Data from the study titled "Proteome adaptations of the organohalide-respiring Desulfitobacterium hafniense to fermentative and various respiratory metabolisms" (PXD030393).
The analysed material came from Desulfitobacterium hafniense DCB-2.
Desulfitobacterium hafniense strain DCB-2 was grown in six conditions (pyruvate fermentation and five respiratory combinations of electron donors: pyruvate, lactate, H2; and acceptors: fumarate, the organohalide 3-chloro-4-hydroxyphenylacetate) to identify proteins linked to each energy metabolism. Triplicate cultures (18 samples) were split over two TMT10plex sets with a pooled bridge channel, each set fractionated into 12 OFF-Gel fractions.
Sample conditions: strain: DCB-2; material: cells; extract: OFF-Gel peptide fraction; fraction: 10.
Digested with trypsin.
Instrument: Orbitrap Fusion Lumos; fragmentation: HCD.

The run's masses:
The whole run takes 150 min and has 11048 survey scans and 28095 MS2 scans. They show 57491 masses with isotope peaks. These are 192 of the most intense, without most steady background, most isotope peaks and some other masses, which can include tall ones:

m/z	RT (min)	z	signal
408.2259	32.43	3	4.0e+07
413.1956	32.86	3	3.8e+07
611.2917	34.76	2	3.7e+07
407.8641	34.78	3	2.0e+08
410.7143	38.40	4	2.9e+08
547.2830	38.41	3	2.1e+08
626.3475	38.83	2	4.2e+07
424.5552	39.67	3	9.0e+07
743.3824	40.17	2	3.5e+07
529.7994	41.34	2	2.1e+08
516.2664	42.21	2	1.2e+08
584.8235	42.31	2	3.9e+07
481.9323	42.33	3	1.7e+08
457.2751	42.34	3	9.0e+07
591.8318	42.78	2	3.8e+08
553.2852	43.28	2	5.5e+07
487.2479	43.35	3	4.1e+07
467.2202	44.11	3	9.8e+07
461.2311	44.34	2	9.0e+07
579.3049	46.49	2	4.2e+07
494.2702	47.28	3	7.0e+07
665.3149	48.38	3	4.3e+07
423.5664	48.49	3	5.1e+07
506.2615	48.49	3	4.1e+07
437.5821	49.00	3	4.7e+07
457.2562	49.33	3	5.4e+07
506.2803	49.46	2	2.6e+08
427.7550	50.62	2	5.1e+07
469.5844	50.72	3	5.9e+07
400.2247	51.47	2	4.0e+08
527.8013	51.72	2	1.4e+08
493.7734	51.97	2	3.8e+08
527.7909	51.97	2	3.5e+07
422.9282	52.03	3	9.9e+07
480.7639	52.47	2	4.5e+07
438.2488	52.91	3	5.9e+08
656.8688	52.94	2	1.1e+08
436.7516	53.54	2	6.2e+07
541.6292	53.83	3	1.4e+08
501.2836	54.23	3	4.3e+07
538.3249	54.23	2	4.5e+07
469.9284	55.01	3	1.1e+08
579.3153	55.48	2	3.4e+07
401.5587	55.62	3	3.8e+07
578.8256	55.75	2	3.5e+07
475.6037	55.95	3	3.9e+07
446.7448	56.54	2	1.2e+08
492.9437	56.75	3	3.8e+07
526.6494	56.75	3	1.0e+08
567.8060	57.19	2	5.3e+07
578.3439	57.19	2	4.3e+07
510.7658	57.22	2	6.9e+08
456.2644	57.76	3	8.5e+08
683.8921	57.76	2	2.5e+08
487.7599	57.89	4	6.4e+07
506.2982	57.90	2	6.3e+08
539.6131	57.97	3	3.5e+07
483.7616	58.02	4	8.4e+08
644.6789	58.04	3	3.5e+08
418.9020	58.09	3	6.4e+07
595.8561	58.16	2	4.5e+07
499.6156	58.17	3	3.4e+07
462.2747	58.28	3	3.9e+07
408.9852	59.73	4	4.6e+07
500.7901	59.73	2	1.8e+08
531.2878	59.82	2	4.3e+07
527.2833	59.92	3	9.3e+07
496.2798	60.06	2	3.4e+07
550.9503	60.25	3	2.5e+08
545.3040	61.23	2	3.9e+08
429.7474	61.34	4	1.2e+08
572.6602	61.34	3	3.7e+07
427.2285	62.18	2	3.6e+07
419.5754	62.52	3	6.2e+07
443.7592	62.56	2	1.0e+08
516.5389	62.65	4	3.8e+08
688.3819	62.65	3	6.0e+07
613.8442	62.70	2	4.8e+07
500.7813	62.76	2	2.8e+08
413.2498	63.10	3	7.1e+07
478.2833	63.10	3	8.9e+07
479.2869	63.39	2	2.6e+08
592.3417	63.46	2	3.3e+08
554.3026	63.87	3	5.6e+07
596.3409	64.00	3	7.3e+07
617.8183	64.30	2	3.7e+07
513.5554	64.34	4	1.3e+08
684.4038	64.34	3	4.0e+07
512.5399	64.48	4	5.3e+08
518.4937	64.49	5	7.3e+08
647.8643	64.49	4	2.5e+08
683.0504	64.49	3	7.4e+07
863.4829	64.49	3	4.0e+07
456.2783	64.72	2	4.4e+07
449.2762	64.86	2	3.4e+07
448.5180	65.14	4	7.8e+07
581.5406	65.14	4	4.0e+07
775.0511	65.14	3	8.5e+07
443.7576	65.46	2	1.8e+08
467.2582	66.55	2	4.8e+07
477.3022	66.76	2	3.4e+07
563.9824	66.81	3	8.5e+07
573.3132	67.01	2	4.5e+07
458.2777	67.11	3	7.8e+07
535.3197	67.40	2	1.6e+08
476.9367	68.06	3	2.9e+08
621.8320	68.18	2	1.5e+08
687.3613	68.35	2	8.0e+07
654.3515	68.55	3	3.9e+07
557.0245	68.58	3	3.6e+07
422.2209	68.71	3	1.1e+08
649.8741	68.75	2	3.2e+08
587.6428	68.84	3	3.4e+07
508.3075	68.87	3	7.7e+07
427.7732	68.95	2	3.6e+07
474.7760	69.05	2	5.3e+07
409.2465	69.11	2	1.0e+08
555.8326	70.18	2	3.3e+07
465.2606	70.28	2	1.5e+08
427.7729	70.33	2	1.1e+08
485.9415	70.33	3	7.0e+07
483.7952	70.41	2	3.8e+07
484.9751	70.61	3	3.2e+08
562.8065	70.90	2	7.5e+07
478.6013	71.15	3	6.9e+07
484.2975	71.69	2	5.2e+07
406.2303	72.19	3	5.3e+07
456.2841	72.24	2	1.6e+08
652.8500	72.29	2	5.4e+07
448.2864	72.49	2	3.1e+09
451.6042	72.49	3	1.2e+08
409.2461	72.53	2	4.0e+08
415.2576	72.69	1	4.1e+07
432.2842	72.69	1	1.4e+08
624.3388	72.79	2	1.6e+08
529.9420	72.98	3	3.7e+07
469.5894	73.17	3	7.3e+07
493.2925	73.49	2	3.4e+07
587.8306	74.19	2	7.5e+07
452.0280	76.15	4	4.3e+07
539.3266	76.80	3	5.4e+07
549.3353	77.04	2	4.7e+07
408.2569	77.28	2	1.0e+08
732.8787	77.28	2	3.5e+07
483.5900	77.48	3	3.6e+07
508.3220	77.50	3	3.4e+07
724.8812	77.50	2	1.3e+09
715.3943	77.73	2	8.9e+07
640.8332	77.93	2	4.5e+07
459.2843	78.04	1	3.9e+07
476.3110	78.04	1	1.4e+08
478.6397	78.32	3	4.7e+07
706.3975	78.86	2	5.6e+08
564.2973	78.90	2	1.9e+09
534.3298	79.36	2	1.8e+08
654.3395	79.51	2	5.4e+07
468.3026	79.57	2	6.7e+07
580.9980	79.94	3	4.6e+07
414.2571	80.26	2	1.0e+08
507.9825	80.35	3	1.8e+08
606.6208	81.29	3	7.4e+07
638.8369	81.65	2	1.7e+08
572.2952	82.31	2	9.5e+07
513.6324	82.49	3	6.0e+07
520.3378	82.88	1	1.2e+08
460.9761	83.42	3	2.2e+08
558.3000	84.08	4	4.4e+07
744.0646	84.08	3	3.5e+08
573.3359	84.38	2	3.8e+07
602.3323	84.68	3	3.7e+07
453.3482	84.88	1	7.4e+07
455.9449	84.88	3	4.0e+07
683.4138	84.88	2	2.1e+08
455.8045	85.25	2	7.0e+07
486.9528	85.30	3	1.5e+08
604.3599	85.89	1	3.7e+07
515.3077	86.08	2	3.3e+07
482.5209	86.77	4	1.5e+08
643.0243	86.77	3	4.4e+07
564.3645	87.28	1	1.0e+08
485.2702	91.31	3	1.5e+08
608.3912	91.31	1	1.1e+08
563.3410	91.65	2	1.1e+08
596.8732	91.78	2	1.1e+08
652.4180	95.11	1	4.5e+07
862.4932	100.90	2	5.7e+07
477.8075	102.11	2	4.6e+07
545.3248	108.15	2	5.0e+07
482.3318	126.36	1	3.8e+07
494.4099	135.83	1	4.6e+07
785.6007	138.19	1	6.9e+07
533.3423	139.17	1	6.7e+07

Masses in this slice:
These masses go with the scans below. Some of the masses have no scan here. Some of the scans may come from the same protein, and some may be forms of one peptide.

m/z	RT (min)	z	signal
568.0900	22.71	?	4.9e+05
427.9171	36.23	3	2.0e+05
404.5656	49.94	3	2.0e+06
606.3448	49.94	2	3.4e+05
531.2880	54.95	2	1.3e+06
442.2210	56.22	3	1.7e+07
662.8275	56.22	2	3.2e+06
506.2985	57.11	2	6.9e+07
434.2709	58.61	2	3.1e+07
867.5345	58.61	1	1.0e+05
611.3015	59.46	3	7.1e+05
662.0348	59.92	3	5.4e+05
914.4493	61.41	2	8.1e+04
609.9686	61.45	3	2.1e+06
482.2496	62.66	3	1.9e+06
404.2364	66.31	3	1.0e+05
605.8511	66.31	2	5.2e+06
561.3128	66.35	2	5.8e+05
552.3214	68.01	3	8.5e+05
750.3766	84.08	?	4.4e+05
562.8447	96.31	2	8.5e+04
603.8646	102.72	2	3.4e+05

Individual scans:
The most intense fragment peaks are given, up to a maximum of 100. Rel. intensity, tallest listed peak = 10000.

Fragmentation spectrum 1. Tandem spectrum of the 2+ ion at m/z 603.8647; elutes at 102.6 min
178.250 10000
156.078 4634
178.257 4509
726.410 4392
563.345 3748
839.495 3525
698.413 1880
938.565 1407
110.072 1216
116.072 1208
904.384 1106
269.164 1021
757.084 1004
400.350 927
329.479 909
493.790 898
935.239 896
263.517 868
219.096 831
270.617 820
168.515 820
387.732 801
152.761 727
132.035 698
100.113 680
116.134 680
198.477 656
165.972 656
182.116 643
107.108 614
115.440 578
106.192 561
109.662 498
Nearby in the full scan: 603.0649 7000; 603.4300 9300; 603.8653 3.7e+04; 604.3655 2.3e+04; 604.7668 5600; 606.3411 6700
Peak assignments: 156.08 -> y1, 726.41 -> b4, 563.35 -> b3, 839.50 -> b5, 698.41 -> a4, 938.57 -> b6, 110.07 -> imm H, 269.16 -> y2
Best match: (+229.16)-GIYYLVIH [0.99]

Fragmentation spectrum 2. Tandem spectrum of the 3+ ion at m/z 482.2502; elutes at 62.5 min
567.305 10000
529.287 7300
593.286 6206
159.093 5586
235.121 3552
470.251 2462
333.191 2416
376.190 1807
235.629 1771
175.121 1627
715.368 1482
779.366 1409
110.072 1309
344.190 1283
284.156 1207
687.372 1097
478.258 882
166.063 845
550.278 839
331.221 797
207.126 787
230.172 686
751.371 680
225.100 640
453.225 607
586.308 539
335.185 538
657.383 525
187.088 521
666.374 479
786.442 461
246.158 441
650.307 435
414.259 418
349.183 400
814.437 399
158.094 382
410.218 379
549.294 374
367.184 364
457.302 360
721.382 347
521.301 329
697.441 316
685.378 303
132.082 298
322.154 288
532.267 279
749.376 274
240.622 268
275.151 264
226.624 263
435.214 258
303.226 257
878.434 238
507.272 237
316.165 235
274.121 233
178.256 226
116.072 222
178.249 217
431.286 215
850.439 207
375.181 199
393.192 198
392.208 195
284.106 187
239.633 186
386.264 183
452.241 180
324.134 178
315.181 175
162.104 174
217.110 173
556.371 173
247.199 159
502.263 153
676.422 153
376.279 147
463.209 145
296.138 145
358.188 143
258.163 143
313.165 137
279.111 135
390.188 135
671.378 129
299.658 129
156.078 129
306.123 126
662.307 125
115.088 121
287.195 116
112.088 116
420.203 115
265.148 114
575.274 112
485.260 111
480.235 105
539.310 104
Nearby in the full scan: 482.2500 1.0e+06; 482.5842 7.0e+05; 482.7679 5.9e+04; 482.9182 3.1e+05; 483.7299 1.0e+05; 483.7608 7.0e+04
Peak assignments: 567.31 -> y5, 529.29 -> b3-CH4SO, 593.29 -> b3, 159.09 -> imm W, 235.12 -> internal PH, 470.25 -> y4, 333.19 -> y3, 235.63 -> y4 2+, 175.12 -> y1, 715.37 -> b4-CH4SO, 779.37 -> b4, 110.07 -> imm H, 284.16 -> y5 2+, 478.26 -> b2, 550.28 -> y5-NH3, 331.22 -> b1, 207.13 -> internal PH-CO, 230.17 -> tag ion, 751.37 -> a4, 225.10 -> internal HS, 453.23 -> y4-NH3, 666.37 -> y6, 246.16 -> y2, 414.26 -> b2-CH4SO, 814.44 -> b5-CH4SO, 158.09 -> y1-NH3, 549.29 -> y5-H2O, 322.15 -> internal PHS, 275.15 -> y5-H2O 2+, 226.62 -> y4-H2O 2+, 303.23 -> a1, 878.43 -> b5, 316.17 -> y3-NH3, 850.44 -> a5, 393.19 -> internal PHSA, 452.24 -> y4-H2O, 315.18 -> y3-H2O, 296.14 -> internal HSA, 112.09 -> imm R-NH3, 575.27 -> b3-H2O
Best match: (+229.16)-TM(+15.99)DWVPHSAR [0.99]

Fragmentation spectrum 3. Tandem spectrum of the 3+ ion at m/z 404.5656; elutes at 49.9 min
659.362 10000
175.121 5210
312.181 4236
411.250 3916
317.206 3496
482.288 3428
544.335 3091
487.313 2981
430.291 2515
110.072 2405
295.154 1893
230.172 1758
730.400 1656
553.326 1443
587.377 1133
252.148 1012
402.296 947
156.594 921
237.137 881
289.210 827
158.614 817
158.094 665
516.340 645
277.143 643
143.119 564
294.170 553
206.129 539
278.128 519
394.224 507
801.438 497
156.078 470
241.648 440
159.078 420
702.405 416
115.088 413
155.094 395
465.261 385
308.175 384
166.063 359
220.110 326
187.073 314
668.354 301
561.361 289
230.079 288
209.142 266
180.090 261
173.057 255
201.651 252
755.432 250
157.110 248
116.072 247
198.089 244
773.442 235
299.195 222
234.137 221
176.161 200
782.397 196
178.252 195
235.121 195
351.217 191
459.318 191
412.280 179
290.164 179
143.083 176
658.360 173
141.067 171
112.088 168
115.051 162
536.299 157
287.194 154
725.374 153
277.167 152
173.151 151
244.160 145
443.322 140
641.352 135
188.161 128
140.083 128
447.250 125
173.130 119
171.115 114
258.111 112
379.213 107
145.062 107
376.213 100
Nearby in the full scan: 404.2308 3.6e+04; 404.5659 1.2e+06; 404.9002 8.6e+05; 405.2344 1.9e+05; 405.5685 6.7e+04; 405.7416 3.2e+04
Peak assignments: 659.36 -> b5, 175.12 -> y1, 312.18 -> y2, 411.25 -> y3, 317.21 -> b1, 482.29 -> y4, 544.34 -> b4, 487.31 -> b3, 430.29 -> b2, 110.07 -> imm H, 295.15 -> y2-NH3, 230.17 -> tag ion, 730.40 -> b6, 553.33 -> y5, 402.30 -> a2, 156.59 -> y2 2+, 237.14 -> internal VH, 289.21 -> a1, 158.09 -> y1-NH3, 516.34 -> a4, 143.12 -> internal LG-CO, 294.17 -> y2-H2O, 206.13 -> y3 2+, 394.22 -> y3-NH3, 801.44 -> b7, 241.65 -> y4 2+, 159.08 -> internal DA-CO, 702.41 -> a6, 115.09 -> internal AA-CO, 465.26 -> y4-NH3, 308.18 -> internal AVH, 187.07 -> internal DA, 668.35 -> y6, 230.08 -> internal GGD, 209.14 -> internal VH-CO, 173.06 -> internal GD, 157.11 -> y1-H2O, 773.44 -> a7, 782.40 -> y8, 459.32 -> a3, 412.28 -> b2-H2O, 143.08 -> internal AA, 112.09 -> imm R-NH3, 115.05 -> internal GG, 536.30 -> y5-NH3, 725.37 -> y7, 277.17 -> y5 2+, 641.35 -> b5-H2O, 171.12 -> internal LG, 258.11 -> internal DAA, 379.21 -> internal AAVH, 145.06 -> internal GD-CO
Best match: (+229.16)-SLGGDAAVHR [0.99]

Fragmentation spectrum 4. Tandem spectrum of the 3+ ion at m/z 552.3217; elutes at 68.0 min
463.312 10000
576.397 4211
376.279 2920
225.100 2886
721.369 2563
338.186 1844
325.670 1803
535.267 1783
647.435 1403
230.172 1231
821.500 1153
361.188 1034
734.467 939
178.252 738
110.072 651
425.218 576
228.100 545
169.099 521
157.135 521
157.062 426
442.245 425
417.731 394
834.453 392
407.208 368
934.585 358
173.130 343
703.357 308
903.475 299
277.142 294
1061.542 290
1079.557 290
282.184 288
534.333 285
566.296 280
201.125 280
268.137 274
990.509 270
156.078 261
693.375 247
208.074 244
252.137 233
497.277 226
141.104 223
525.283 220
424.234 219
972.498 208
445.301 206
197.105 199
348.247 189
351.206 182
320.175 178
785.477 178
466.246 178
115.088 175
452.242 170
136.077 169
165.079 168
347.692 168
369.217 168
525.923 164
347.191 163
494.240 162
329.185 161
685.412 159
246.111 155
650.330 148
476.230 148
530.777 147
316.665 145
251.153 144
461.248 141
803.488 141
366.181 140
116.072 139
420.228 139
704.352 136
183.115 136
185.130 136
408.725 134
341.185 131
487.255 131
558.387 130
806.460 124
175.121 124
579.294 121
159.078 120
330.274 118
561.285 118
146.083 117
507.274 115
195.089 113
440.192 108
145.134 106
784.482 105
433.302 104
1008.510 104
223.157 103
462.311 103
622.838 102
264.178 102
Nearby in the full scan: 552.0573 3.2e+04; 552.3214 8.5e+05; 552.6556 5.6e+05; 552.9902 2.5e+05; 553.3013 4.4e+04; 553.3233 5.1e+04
Peak assignments: 463.31 -> y2, 576.40 -> y3, 376.28 -> y1, 225.10 -> b2, 721.37 -> b7, 338.19 -> b3, 325.67 -> b6 2+, 535.27 -> b5-H2O, 647.44 -> y4, 230.17 -> tag ion, 821.50 -> y6, 361.19 -> b7 2+, 734.47 -> y5, 110.07 -> imm H, 425.22 -> b4, 228.10 -> internal SSA-H2O, 169.10 -> internal PA, 157.14 -> internal AL-CO, 417.73 -> b8 2+, 834.45 -> b8, 407.21 -> b4-H2O, 934.59 -> y7, 173.13 -> internal IS-CO, 703.36 -> b7-H2O, 903.48 -> b9-H2O, 277.14 -> b5 2+, 1061.54 -> b11-H2O, 1079.56 -> b11, 282.18 -> internal PAL, 201.13 -> internal IS, 268.14 -> b5-H2O 2+, 990.51 -> b10-H2O, 693.38 -> a7, 141.10 -> internal PA-CO, 445.30 -> y2-H2O, 197.11 -> a2, 320.18 -> b3-H2O, 466.25 -> internal HISQ, 452.24 -> b9-H2O 2+, 369.22 -> internal PALS, 329.19 -> internal ISQ, 246.11 -> internal SSA, 650.33 -> b6, 316.67 -> b6-H2O 2+, 251.15 -> internal HI, 461.25 -> b9 2+, 803.49 -> y6-H2O, 183.12 -> internal IS-H2O, 185.13 -> internal AL, 408.73 -> b8-H2O 2+, 558.39 -> y3-H2O, 806.46 -> a8, 159.08 -> internal SA, 223.16 -> y2-H2O 2+
Best match: SHISQPALSSAISK(+229.16) [0.99]

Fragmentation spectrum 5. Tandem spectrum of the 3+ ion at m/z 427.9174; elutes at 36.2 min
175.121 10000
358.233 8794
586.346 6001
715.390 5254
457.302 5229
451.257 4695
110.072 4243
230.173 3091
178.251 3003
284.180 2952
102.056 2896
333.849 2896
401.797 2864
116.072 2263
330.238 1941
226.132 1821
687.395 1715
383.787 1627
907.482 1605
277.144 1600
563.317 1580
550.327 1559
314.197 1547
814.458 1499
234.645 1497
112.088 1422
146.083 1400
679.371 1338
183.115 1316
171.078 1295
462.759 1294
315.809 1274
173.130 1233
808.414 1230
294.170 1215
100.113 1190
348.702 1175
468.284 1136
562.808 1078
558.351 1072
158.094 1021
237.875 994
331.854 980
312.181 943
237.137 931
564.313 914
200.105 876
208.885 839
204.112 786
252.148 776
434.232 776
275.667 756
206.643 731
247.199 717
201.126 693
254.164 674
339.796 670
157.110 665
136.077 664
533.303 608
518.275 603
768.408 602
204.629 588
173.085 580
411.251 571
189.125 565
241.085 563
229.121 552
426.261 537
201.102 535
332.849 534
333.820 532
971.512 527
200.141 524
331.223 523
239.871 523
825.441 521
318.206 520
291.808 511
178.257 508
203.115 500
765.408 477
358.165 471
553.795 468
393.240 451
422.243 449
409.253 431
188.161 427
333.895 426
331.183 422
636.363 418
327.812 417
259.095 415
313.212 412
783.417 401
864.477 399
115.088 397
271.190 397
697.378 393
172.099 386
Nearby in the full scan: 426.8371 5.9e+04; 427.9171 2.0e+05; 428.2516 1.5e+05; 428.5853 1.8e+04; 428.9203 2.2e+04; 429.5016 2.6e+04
Peak assignments: 175.12 -> y1, 358.23 -> b1, 586.35 -> b3, 715.39 -> b4, 457.30 -> b2, 451.26 -> y3-NH3, 110.07 -> imm H, 230.17 -> tag ion, 284.18 -> y4 2+, 102.06 -> imm E, 330.24 -> a1, 226.13 -> y3-NH3 2+, 687.40 -> a4, 907.48 -> y7-NH3, 550.33 -> y4-NH3, 314.20 -> y2-NH3, 814.46 -> b5, 234.65 -> y3 2+, 112.09 -> imm R-NH3, 679.37 -> y5-NH3, 462.76 -> y7 2+, 808.41 -> y6-NH3, 294.17 -> internal HR, 348.70 -> y5 2+, 468.28 -> y3, 558.35 -> a3, 158.09 -> y1-NH3, 237.14 -> internal VH, 275.67 -> y4-NH3 2+, 201.13 -> internal VE-CO, 157.11 -> y1-H2O, 241.09 -> internal EE-H2O, 229.12 -> internal VE, 331.22 -> y2, 825.44 -> y6, 358.17 -> internal VEE, 393.24 -> internal VHR, 422.24 -> p-NH3 3+, 259.10 -> internal EE, 313.21 -> y2-H2O, 697.38 -> b4-H2O
Best match: (+229.16)-QVEEVHRR [0.99]

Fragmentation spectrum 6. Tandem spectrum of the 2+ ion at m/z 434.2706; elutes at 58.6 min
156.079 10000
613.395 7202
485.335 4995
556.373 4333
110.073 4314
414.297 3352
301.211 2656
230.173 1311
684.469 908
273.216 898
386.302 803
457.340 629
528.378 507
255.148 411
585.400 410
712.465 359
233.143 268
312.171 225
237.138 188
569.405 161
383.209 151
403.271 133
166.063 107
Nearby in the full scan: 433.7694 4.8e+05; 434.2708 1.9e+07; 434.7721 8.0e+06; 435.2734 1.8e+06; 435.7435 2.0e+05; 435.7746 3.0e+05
Peak assignments: 156.08 -> y1, 613.40 -> b5, 485.34 -> b3, 556.37 -> b4, 110.07 -> imm H, 414.30 -> b2, 301.21 -> b1, 230.17 -> tag ion, 684.47 -> a6, 273.22 -> a1, 386.30 -> a2, 457.34 -> a3, 528.38 -> a4, 255.15 -> y2, 585.40 -> a5, 712.47 -> b6, 312.17 -> y3, 237.14 -> y2-H2O, 383.21 -> y4
Best match: (+229.16)-ALAAGVH [0.99]

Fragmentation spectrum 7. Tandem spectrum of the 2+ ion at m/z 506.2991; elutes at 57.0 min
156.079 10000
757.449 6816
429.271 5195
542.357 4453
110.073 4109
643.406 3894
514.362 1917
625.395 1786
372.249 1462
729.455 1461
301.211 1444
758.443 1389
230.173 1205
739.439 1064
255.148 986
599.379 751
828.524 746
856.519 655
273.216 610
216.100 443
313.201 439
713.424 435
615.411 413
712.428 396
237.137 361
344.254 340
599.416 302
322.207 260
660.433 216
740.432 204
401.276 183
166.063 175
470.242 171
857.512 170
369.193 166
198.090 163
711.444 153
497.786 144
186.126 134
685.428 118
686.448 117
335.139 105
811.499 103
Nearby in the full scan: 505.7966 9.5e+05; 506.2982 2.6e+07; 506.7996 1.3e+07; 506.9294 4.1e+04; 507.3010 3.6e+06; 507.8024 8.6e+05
Peak assignments: 156.08 -> y1, 757.45 -> b6, 429.27 -> b3, 542.36 -> b4, 110.07 -> imm H, 643.41 -> b5, 514.36 -> a4, 625.40 -> b5-H2O, 372.25 -> b2, 729.46 -> a6, 301.21 -> b1, 230.17 -> tag ion, 739.44 -> b6-H2O, 255.15 -> y2, 828.52 -> a7, 856.52 -> b7, 273.22 -> a1, 216.10 -> internal TN, 615.41 -> a5, 237.14 -> y2-H2O, 344.25 -> a2, 401.28 -> a3, 470.24 -> y4, 369.19 -> y3, 198.09 -> internal TN-H2O, 497.79 -> p-NH3 2+
Best match: (+229.16)-AAGITNVH [0.99]

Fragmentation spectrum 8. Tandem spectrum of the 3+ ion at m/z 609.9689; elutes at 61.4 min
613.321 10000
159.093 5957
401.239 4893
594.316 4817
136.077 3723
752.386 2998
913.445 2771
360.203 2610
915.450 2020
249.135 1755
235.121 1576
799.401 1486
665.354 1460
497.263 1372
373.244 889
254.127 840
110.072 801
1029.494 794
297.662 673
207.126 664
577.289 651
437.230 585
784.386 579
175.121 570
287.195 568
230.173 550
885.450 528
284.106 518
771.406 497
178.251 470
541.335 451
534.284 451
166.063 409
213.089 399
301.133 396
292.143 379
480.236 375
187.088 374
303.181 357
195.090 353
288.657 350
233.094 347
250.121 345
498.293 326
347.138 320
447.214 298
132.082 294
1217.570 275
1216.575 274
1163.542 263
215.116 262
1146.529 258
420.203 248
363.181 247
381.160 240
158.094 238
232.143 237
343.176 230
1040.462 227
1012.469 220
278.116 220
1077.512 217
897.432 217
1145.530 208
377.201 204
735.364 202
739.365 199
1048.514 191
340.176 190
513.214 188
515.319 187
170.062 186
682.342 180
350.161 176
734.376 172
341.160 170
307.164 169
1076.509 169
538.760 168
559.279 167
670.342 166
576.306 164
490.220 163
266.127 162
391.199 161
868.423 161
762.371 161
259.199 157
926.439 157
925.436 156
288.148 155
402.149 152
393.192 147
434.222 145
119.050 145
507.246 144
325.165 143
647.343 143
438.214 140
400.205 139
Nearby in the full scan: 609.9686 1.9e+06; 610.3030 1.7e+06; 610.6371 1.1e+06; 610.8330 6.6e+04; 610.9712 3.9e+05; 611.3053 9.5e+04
Peak assignments: 613.32 -> b4, 159.09 -> imm W, 401.24 -> b2, 594.32 -> y6, 136.08 -> imm Y, 752.39 -> y8, 913.45 -> b6, 360.20 -> y4, 915.45 -> y9, 249.14 -> y5 2+, 235.12 -> internal PH, 799.40 -> b5, 665.35 -> y7, 497.26 -> y5, 373.24 -> a2, 110.07 -> imm H, 1029.49 -> y10, 297.66 -> y6 2+, 207.13 -> internal PH-CO, 577.29 -> y6-NH3, 175.12 -> y1, 287.20 -> b1, 230.17 -> tag ion, 885.45 -> a6, 771.41 -> a5, 213.09 -> internal PD, 301.13 -> internal WN, 292.14 -> internal PHG, 480.24 -> y5-NH3, 303.18 -> y3, 195.09 -> internal HG, 250.12 -> internal NY-CO, 498.29 -> b3, 1217.57 -> b9-H2O M+1, 1216.58 -> b9-H2O, 1163.54 -> b8, 215.12 -> y2-NH3, 1146.53 -> b8-H2O M+1, 420.20 -> internal PHGAG, 363.18 -> internal APHG, 158.09 -> y1-NH3, 232.14 -> y2, 343.18 -> y4-NH3, 1012.47 -> y10-NH3, 278.12 -> internal NY, 1077.51 -> b7 M+1, 1145.53 -> b8-H2O, 735.36 -> y8-NH3, 1048.51 -> a7, 513.21 -> internal NPDW, 734.38 -> y8-H2O, 1076.51 -> b7, 266.13 -> internal HGA, 259.20 -> a1, 393.19 -> internal SAPH
Best match: (+229.16)-GNPDWNYSAPHGAGR [0.99]

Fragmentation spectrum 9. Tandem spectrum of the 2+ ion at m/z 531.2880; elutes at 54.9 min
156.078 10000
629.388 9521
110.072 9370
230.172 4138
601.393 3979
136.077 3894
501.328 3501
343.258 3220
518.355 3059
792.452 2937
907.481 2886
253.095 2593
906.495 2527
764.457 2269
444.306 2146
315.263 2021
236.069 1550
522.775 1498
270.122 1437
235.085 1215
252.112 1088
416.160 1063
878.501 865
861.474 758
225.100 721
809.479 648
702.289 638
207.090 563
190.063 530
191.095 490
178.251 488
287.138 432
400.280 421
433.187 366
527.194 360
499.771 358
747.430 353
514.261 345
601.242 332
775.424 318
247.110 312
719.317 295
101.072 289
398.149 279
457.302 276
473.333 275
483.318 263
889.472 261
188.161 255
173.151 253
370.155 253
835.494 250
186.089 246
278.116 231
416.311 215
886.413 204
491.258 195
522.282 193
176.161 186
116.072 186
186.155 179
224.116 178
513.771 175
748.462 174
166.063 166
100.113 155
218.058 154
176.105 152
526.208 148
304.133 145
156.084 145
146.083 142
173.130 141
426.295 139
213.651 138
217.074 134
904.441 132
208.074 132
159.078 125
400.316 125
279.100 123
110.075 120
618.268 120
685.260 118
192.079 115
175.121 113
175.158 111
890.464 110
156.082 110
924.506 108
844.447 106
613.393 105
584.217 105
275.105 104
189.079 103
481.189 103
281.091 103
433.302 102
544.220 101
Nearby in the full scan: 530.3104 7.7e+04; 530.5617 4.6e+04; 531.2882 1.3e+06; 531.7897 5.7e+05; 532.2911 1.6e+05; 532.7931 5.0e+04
Peak assignments: 156.08 -> y1, 629.39 -> b4, 110.07 -> imm H, 230.17 -> tag ion, 601.39 -> a4, 136.08 -> imm Y, 501.33 -> b3, 343.26 -> b1, 792.45 -> b5, 253.10 -> y2-NH3, 906.50 -> b6, 764.46 -> a5, 444.31 -> b2, 315.26 -> a1, 522.78 -> p-NH3 2+, 270.12 -> y2, 252.11 -> y2-H2O, 416.16 -> y3-NH3, 878.50 -> a6, 702.29 -> y6-NH3, 287.14 -> internal TGQ, 433.19 -> y3, 601.24 -> y5-NH3, 775.42 -> b5-NH3, 719.32 -> y6, 101.07 -> imm Q, 473.33 -> a3, 483.32 -> b3-H2O, 889.47 -> b6-NH3, 186.09 -> internal GQ, 278.12 -> internal YN, 416.31 -> a2, 522.28 -> p-H2O 2+, 426.30 -> b2-H2O, 159.08 -> internal TG, 618.27 -> y5, 544.22 -> y4-NH3
Best match: (+229.16)-ITGQYNH [0.98]

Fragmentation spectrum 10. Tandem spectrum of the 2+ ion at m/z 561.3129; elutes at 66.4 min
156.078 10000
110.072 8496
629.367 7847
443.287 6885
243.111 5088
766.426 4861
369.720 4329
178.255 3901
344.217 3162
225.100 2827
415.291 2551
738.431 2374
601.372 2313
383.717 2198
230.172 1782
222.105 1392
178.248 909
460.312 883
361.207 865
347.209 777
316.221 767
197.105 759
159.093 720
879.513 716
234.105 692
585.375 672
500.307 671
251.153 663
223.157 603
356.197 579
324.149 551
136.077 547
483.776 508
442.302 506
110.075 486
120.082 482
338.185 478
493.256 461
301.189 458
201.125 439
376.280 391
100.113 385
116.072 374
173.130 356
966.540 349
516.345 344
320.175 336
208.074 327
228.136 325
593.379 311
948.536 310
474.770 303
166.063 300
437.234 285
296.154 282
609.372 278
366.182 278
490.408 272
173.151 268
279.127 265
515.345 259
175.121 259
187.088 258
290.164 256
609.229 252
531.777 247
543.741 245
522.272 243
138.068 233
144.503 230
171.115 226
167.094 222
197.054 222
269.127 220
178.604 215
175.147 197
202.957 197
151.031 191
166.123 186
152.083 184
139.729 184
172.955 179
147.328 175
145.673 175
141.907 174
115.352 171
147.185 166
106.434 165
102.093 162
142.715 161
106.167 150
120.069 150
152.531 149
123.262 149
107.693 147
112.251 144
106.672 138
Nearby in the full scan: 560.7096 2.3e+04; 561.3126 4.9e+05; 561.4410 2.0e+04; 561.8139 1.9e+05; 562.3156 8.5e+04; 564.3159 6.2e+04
Peak assignments: 156.08 -> y1, 110.07 -> imm H, 629.37 -> b3, 443.29 -> b2, 243.11 -> y2, 766.43 -> b4, 344.22 -> b1, 225.10 -> y2-H2O, 415.29 -> a2, 738.43 -> a4, 601.37 -> a3, 383.72 -> b4 2+, 230.17 -> tag ion, 316.22 -> a1, 159.09 -> imm W, 879.51 -> b5, 251.15 -> internal HL, 223.16 -> internal HL-CO, 356.20 -> y3, 324.15 -> internal WH, 483.78 -> b6 2+, 338.19 -> y3-H2O, 493.26 -> y4, 201.13 -> internal LS, 173.13 -> internal LS-CO, 966.54 -> b6, 948.54 -> b6-H2O, 474.77 -> b6-H2O 2+, 437.23 -> internal WHL, 296.15 -> internal WH-CO, 138.07 -> y1-H2O
Best match: (+229.16)-NVWHLSH [0.98]

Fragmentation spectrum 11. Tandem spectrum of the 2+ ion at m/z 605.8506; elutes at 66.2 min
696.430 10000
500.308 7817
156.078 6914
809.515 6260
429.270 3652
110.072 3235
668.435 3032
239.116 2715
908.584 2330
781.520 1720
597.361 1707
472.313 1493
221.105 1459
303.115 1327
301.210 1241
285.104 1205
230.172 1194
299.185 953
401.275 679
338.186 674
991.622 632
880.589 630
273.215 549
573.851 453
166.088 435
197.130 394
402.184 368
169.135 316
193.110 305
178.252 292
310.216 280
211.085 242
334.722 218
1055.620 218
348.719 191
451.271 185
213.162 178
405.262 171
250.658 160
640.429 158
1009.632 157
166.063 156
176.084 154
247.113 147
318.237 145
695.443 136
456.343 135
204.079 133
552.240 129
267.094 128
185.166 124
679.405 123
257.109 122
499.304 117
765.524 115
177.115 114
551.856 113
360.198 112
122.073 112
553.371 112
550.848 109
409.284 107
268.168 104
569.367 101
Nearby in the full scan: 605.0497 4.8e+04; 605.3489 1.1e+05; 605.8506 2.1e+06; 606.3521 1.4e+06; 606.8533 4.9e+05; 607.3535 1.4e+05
Peak assignments: 696.43 -> b5, 500.31 -> b3, 156.08 -> y1, 809.52 -> b6, 429.27 -> b2, 110.07 -> imm H, 668.44 -> a5, 239.12 -> y2-CH4SO, 908.58 -> b7, 781.52 -> a6, 597.36 -> b4, 472.31 -> a3, 303.12 -> y2, 301.21 -> b1, 285.10 -> y2-H2O, 230.17 -> tag ion, 401.28 -> a2, 338.19 -> y3-CH4SO, 991.62 -> b8-CH4SO, 880.59 -> a7, 273.22 -> a1, 573.85 -> p-CH4SO 2+, 197.13 -> internal PV, 402.18 -> y3, 169.14 -> internal PV-CO, 310.22 -> internal PVI, 1055.62 -> b8, 451.27 -> y4-CH4SO, 213.16 -> internal VI, 247.11 -> internal VM(+15.99), 185.17 -> internal VI-CO, 679.41 -> b5-NH3, 360.20 -> internal IVM(+15.99), 409.28 -> internal PVIV, 268.17 -> internal APV, 569.37 -> a4
Best match: (+229.16)-AQAPVIVM(+15.99)H [0.99]

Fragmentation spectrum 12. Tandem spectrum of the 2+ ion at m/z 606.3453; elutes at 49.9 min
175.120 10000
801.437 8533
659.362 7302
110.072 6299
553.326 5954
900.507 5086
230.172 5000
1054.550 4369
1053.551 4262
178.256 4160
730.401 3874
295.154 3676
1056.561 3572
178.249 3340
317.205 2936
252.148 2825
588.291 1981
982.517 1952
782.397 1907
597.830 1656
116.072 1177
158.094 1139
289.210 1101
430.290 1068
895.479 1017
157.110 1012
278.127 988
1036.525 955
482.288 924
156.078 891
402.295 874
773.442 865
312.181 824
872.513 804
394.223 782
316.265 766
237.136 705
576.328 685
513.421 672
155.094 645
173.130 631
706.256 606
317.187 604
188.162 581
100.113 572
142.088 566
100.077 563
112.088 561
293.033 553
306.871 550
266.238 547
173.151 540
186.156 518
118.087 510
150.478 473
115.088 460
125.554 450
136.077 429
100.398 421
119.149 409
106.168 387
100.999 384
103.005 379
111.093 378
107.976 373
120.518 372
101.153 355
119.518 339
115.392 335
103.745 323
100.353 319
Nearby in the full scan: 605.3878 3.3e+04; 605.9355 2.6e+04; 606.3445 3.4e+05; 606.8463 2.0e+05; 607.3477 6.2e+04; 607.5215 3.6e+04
The same neutral mass as scan 3, in a different charge state and at about the same time. Recurring here: that scan's b5, b6, b7, y1, y2, y4, y5 and y8.
Peak assignments: 175.12 -> y1, 801.44 -> b7, 659.36 -> b5, 110.07 -> imm H, 553.33 -> y5, 900.51 -> b8, 230.17 -> tag ion, 730.40 -> b6, 295.15 -> y2-NH3, 317.21 -> b1, 782.40 -> y8, 597.83 -> p-NH3 2+, 158.09 -> y1-NH3, 289.21 -> a1, 430.29 -> b2, 895.48 -> y9, 157.11 -> y1-H2O, 482.29 -> y4, 402.30 -> a2, 773.44 -> a7, 312.18 -> y2, 872.51 -> a8, 394.22 -> y3-NH3, 237.14 -> internal VH, 112.09 -> imm R-NH3
Best match: (+229.16)-SLGGDAAVHR [0.99]

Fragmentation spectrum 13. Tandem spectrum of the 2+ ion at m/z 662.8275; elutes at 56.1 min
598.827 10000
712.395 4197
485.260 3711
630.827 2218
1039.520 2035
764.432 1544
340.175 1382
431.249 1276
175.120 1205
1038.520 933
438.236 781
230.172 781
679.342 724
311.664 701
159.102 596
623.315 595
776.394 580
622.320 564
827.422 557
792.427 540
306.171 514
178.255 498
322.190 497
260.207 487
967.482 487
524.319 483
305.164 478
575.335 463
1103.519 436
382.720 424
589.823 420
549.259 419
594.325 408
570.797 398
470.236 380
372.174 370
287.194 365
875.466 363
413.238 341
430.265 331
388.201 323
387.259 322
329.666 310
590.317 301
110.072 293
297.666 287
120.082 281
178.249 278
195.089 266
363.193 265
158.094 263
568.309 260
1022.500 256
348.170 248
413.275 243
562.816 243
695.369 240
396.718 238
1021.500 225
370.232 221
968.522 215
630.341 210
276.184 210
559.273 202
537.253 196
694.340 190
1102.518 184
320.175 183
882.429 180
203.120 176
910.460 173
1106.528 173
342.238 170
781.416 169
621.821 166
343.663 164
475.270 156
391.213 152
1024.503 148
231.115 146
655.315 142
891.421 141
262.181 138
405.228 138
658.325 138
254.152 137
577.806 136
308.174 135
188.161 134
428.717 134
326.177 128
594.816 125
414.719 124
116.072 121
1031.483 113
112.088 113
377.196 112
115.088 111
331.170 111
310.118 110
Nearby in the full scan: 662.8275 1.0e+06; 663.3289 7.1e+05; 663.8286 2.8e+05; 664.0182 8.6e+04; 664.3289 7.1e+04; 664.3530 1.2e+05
Peak assignments: 712.40 -> y6-CH4SO, 485.26 -> b3-CH4SO, 630.83 -> p-CH4SO 2+, 175.12 -> y1, 230.17 -> tag ion, 679.34 -> b5-CH4SO, 776.39 -> y6, 622.32 -> b4-CH4SO, 827.42 -> y7-CH4SO, 792.43 -> b6-CH4SO, 322.19 -> y2, 305.16 -> y2-NH3, 575.34 -> y5-CH4SO, 549.26 -> b3, 372.17 -> b5 2+, 287.19 -> b1, 110.07 -> imm H, 120.08 -> imm F, 158.09 -> y1-NH3, 370.23 -> b2-CH4SO, 343.66 -> b4 2+, 891.42 -> y7, 405.23 -> y3-CH4SO, 428.72 -> b6 2+, 112.09 -> imm R-NH3
Best match: (+229.16)-GM(+15.99)DHGIM(+15.99)FR [0.90]

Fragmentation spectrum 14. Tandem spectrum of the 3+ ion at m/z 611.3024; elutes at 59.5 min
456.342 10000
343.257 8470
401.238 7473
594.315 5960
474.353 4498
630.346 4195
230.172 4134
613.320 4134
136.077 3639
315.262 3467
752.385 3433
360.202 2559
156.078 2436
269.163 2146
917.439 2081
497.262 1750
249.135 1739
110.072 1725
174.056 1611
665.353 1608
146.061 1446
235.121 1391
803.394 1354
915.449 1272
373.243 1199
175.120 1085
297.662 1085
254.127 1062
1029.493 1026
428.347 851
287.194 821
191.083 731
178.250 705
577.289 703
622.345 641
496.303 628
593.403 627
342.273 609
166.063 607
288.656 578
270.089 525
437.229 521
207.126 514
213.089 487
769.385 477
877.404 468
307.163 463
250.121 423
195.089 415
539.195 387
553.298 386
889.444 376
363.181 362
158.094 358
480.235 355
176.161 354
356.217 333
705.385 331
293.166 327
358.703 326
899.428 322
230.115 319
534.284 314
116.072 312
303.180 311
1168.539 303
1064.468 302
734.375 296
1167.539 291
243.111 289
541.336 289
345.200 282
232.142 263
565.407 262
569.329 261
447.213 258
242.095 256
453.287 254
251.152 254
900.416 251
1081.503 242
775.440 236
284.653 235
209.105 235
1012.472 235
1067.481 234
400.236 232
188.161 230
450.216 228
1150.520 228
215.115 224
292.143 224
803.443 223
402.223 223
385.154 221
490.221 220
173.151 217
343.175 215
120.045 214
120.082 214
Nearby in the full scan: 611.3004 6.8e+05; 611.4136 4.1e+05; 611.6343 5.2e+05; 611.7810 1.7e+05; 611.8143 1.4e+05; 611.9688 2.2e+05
Compared with scan 8, this peptide measures about 4.00 Da heavier. Recurring here: that scan's y5, y5 2+, y6, y6 2+, y7, y8, y9 and y10. Moved by the same mass: that scan's b5 to 803.39, b6 to 917.44, b8 to 1167.54.
Peak assignments: 401.24 -> b2, 594.32 -> y6, 230.17 -> tag ion, 613.32 -> b4, 136.08 -> imm Y, 752.39 -> y8, 360.20 -> y4, 917.44 -> b6, 497.26 -> y5, 249.14 -> y5 2+, 110.07 -> imm H, 665.35 -> y7, 235.12 -> internal PH, 803.39 -> b5, 915.45 -> y9, 373.24 -> a2, 175.12 -> y1, 297.66 -> y6 2+, 1029.49 -> y10, 287.19 -> b1, 577.29 -> y6-NH3, 207.13 -> internal PH-CO, 213.09 -> internal PD, 195.09 -> internal HG, 889.44 -> a6, 363.18 -> internal APHG, 158.09 -> y1-NH3, 480.24 -> y5-NH3, 899.43 -> b6-H2O, 303.18 -> y3, 1168.54 -> b8 M+1, 734.38 -> y8-H2O, 1167.54 -> b8, 232.14 -> y2, 900.42 -> b6-NH3, 1012.47 -> y10-NH3, 1150.52 -> b8-NH3, 215.12 -> y2-NH3, 292.14 -> internal PHG, 343.18 -> y4-NH3
Best match: (+229.16)-GNPDW(+3.99)NYSAPHGAGR [0.90]

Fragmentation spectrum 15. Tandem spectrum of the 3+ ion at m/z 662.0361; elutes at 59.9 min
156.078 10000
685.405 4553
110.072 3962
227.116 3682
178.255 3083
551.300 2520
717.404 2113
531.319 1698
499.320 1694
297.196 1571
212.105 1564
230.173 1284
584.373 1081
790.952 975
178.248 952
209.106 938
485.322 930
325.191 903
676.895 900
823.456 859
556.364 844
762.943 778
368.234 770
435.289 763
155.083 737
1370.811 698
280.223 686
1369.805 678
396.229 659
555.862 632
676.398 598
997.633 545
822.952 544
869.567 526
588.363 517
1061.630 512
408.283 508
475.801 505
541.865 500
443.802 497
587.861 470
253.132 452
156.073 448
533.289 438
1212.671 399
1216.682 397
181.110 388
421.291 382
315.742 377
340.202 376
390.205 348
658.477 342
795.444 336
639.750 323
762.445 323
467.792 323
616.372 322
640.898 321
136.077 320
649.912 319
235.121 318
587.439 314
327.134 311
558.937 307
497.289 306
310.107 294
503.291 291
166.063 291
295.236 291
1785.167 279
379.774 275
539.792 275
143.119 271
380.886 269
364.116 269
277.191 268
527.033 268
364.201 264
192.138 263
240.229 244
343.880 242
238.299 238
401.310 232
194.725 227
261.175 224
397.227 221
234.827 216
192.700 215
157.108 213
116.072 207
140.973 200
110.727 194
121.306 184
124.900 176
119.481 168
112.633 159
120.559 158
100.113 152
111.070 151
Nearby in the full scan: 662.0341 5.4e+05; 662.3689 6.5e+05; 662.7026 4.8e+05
Peak assignments: 156.08 -> y1, 110.07 -> imm H, 227.12 -> y2, 551.30 -> y6, 717.40 -> b9 2+, 531.32 -> b5 2+, 212.11 -> internal PGG, 230.17 -> tag ion, 209.11 -> y2-H2O, 325.19 -> internal PGGI, 823.46 -> b12 2+ M+1, 1370.81 -> b9-CH4SO M+1, 1369.81 -> b9-CH4SO, 396.23 -> internal PGGIA, 997.63 -> b5-CH4SO, 822.95 -> b12 2+, 869.57 -> b4-CH4SO, 588.36 -> b6 2+ M+1, 1061.63 -> b5, 587.86 -> b6 2+, 340.20 -> y3, 658.48 -> b2, 616.37 -> b7 2+, 587.44 -> b1, 327.13 -> internal DPGG, 397.23 -> y4
Best match: (+229.16)-K(+229.16)AM(+15.99)QQIGSDPGGIAH [0.99]

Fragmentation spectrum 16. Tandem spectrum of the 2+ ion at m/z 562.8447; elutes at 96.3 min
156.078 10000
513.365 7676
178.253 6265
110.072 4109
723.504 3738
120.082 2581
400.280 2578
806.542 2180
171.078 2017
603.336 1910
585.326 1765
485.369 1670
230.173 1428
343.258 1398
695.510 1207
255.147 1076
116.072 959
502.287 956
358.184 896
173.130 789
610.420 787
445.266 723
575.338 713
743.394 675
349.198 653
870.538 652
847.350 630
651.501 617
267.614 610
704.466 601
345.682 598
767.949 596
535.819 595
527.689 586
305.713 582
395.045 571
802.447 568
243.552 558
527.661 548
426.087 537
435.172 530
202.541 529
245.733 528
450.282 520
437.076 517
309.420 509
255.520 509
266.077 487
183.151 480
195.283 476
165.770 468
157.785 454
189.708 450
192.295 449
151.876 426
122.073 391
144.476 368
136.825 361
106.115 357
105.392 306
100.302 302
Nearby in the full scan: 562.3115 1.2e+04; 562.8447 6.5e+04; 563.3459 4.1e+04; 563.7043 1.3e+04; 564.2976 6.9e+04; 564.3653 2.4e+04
Peak assignments: 156.08 -> y1, 513.37 -> b3, 110.07 -> imm H, 723.50 -> b5, 400.28 -> b2, 806.54 -> b6-CH4SO, 485.37 -> a3, 230.17 -> tag ion, 343.26 -> b1, 695.51 -> a5, 255.15 -> y2, 358.18 -> internal PLM(+15.99), 610.42 -> b4, 870.54 -> b6
Best match: (+229.16)-LGLPLM(+15.99)VH [0.99]

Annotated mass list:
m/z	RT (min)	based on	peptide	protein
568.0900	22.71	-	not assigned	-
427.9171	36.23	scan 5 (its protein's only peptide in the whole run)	(+229.16)-QVEEVHRR	AAA+ ATPase domain-containing protein (B8G2F2) (rests on one peptide)
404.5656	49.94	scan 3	(+229.16)-SLGGDAAVHR	Dihydropteroate synthase (B8FZD6)
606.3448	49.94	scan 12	(+229.16)-SLGGDAAVHR	Dihydropteroate synthase (B8FZD6)
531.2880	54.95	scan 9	(+229.16)-ITGQYNH	3'-phosphate/5'-hydroxy nucleic acid ligase (B8FV64)
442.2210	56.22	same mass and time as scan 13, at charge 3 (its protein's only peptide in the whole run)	(+229.16)-GM(+15.99)DHGIM(+15.99)FR	Substrate-binding region of ABC-type glycine betaine transport system (B8FXA7) (rests on one peptide)
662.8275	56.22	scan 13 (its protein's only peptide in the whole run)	(+229.16)-GM(+15.99)DHGIM(+15.99)FR	Substrate-binding region of ABC-type glycine betaine transport system (B8FXA7) (rests on one peptide)
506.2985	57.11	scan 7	(+229.16)-AAGITNVH	4-phytase (B8G1Z7)
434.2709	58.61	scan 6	(+229.16)-ALAAGVH	Dihydropteroate synthase (B8FZD6)
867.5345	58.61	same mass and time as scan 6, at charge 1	(+229.16)-ALAAGVH	Dihydropteroate synthase (B8FZD6)
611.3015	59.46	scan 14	(+229.16)-GNPDW(+3.99)NYSAPHGAGR	3'-phosphate/5'-hydroxy nucleic acid ligase (B8FV64)
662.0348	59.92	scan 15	(+229.16)-K(+229.16)AM(+15.99)QQIGSDPGGIAH	Dihydropteroate synthase (B8FZD6)
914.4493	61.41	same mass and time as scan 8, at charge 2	(+229.16)-GNPDWNYSAPHGAGR	3'-phosphate/5'-hydroxy nucleic acid ligase (B8FV64)
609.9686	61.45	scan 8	(+229.16)-GNPDWNYSAPHGAGR	3'-phosphate/5'-hydroxy nucleic acid ligase (B8FV64)
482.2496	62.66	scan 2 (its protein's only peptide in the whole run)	(+229.16)-TM(+15.99)DWVPHSAR	RNA polymerase, sigma 28 subunit, FliA/WhiG (B8FTP4) (rests on one peptide)
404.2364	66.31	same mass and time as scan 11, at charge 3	(+229.16)-AQAPVIVM(+15.99)H	Dihydropteroate synthase (B8FZD6)
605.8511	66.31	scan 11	(+229.16)-AQAPVIVM(+15.99)H	Dihydropteroate synthase (B8FZD6)
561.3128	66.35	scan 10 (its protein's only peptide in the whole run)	(+229.16)-NVWHLSH	argG (rests on one peptide)
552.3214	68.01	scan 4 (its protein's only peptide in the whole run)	SHISQPALSSAISK(+229.16)	Transcriptional regulator, LysR family (B8G0G9) (rests on one peptide)
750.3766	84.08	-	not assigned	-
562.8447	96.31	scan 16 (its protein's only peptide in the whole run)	(+229.16)-LGLPLM(+15.99)VH	allB (rests on one peptide)
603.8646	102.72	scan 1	(+229.16)-GIYYLVIH	3'-phosphate/5'-hydroxy nucleic acid ligase (B8FV64)

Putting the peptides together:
- Scans 1, 8, 9 and 14: 3 peptides of 3'-phosphate/5'-hydroxy nucleic acid ligase (Dhaf_2546, B8FV64). These scans cover residues 4-10, 155-162 and 316-330 of its 400 residues.
- Scans 3, 6, 11, 12 and 15: 4 peptides of Dihydropteroate synthase (Dhaf_0151, B8FZD6). These scans cover residues 19-33, 62-71, 232-238 and 259-267 of its 407 residues.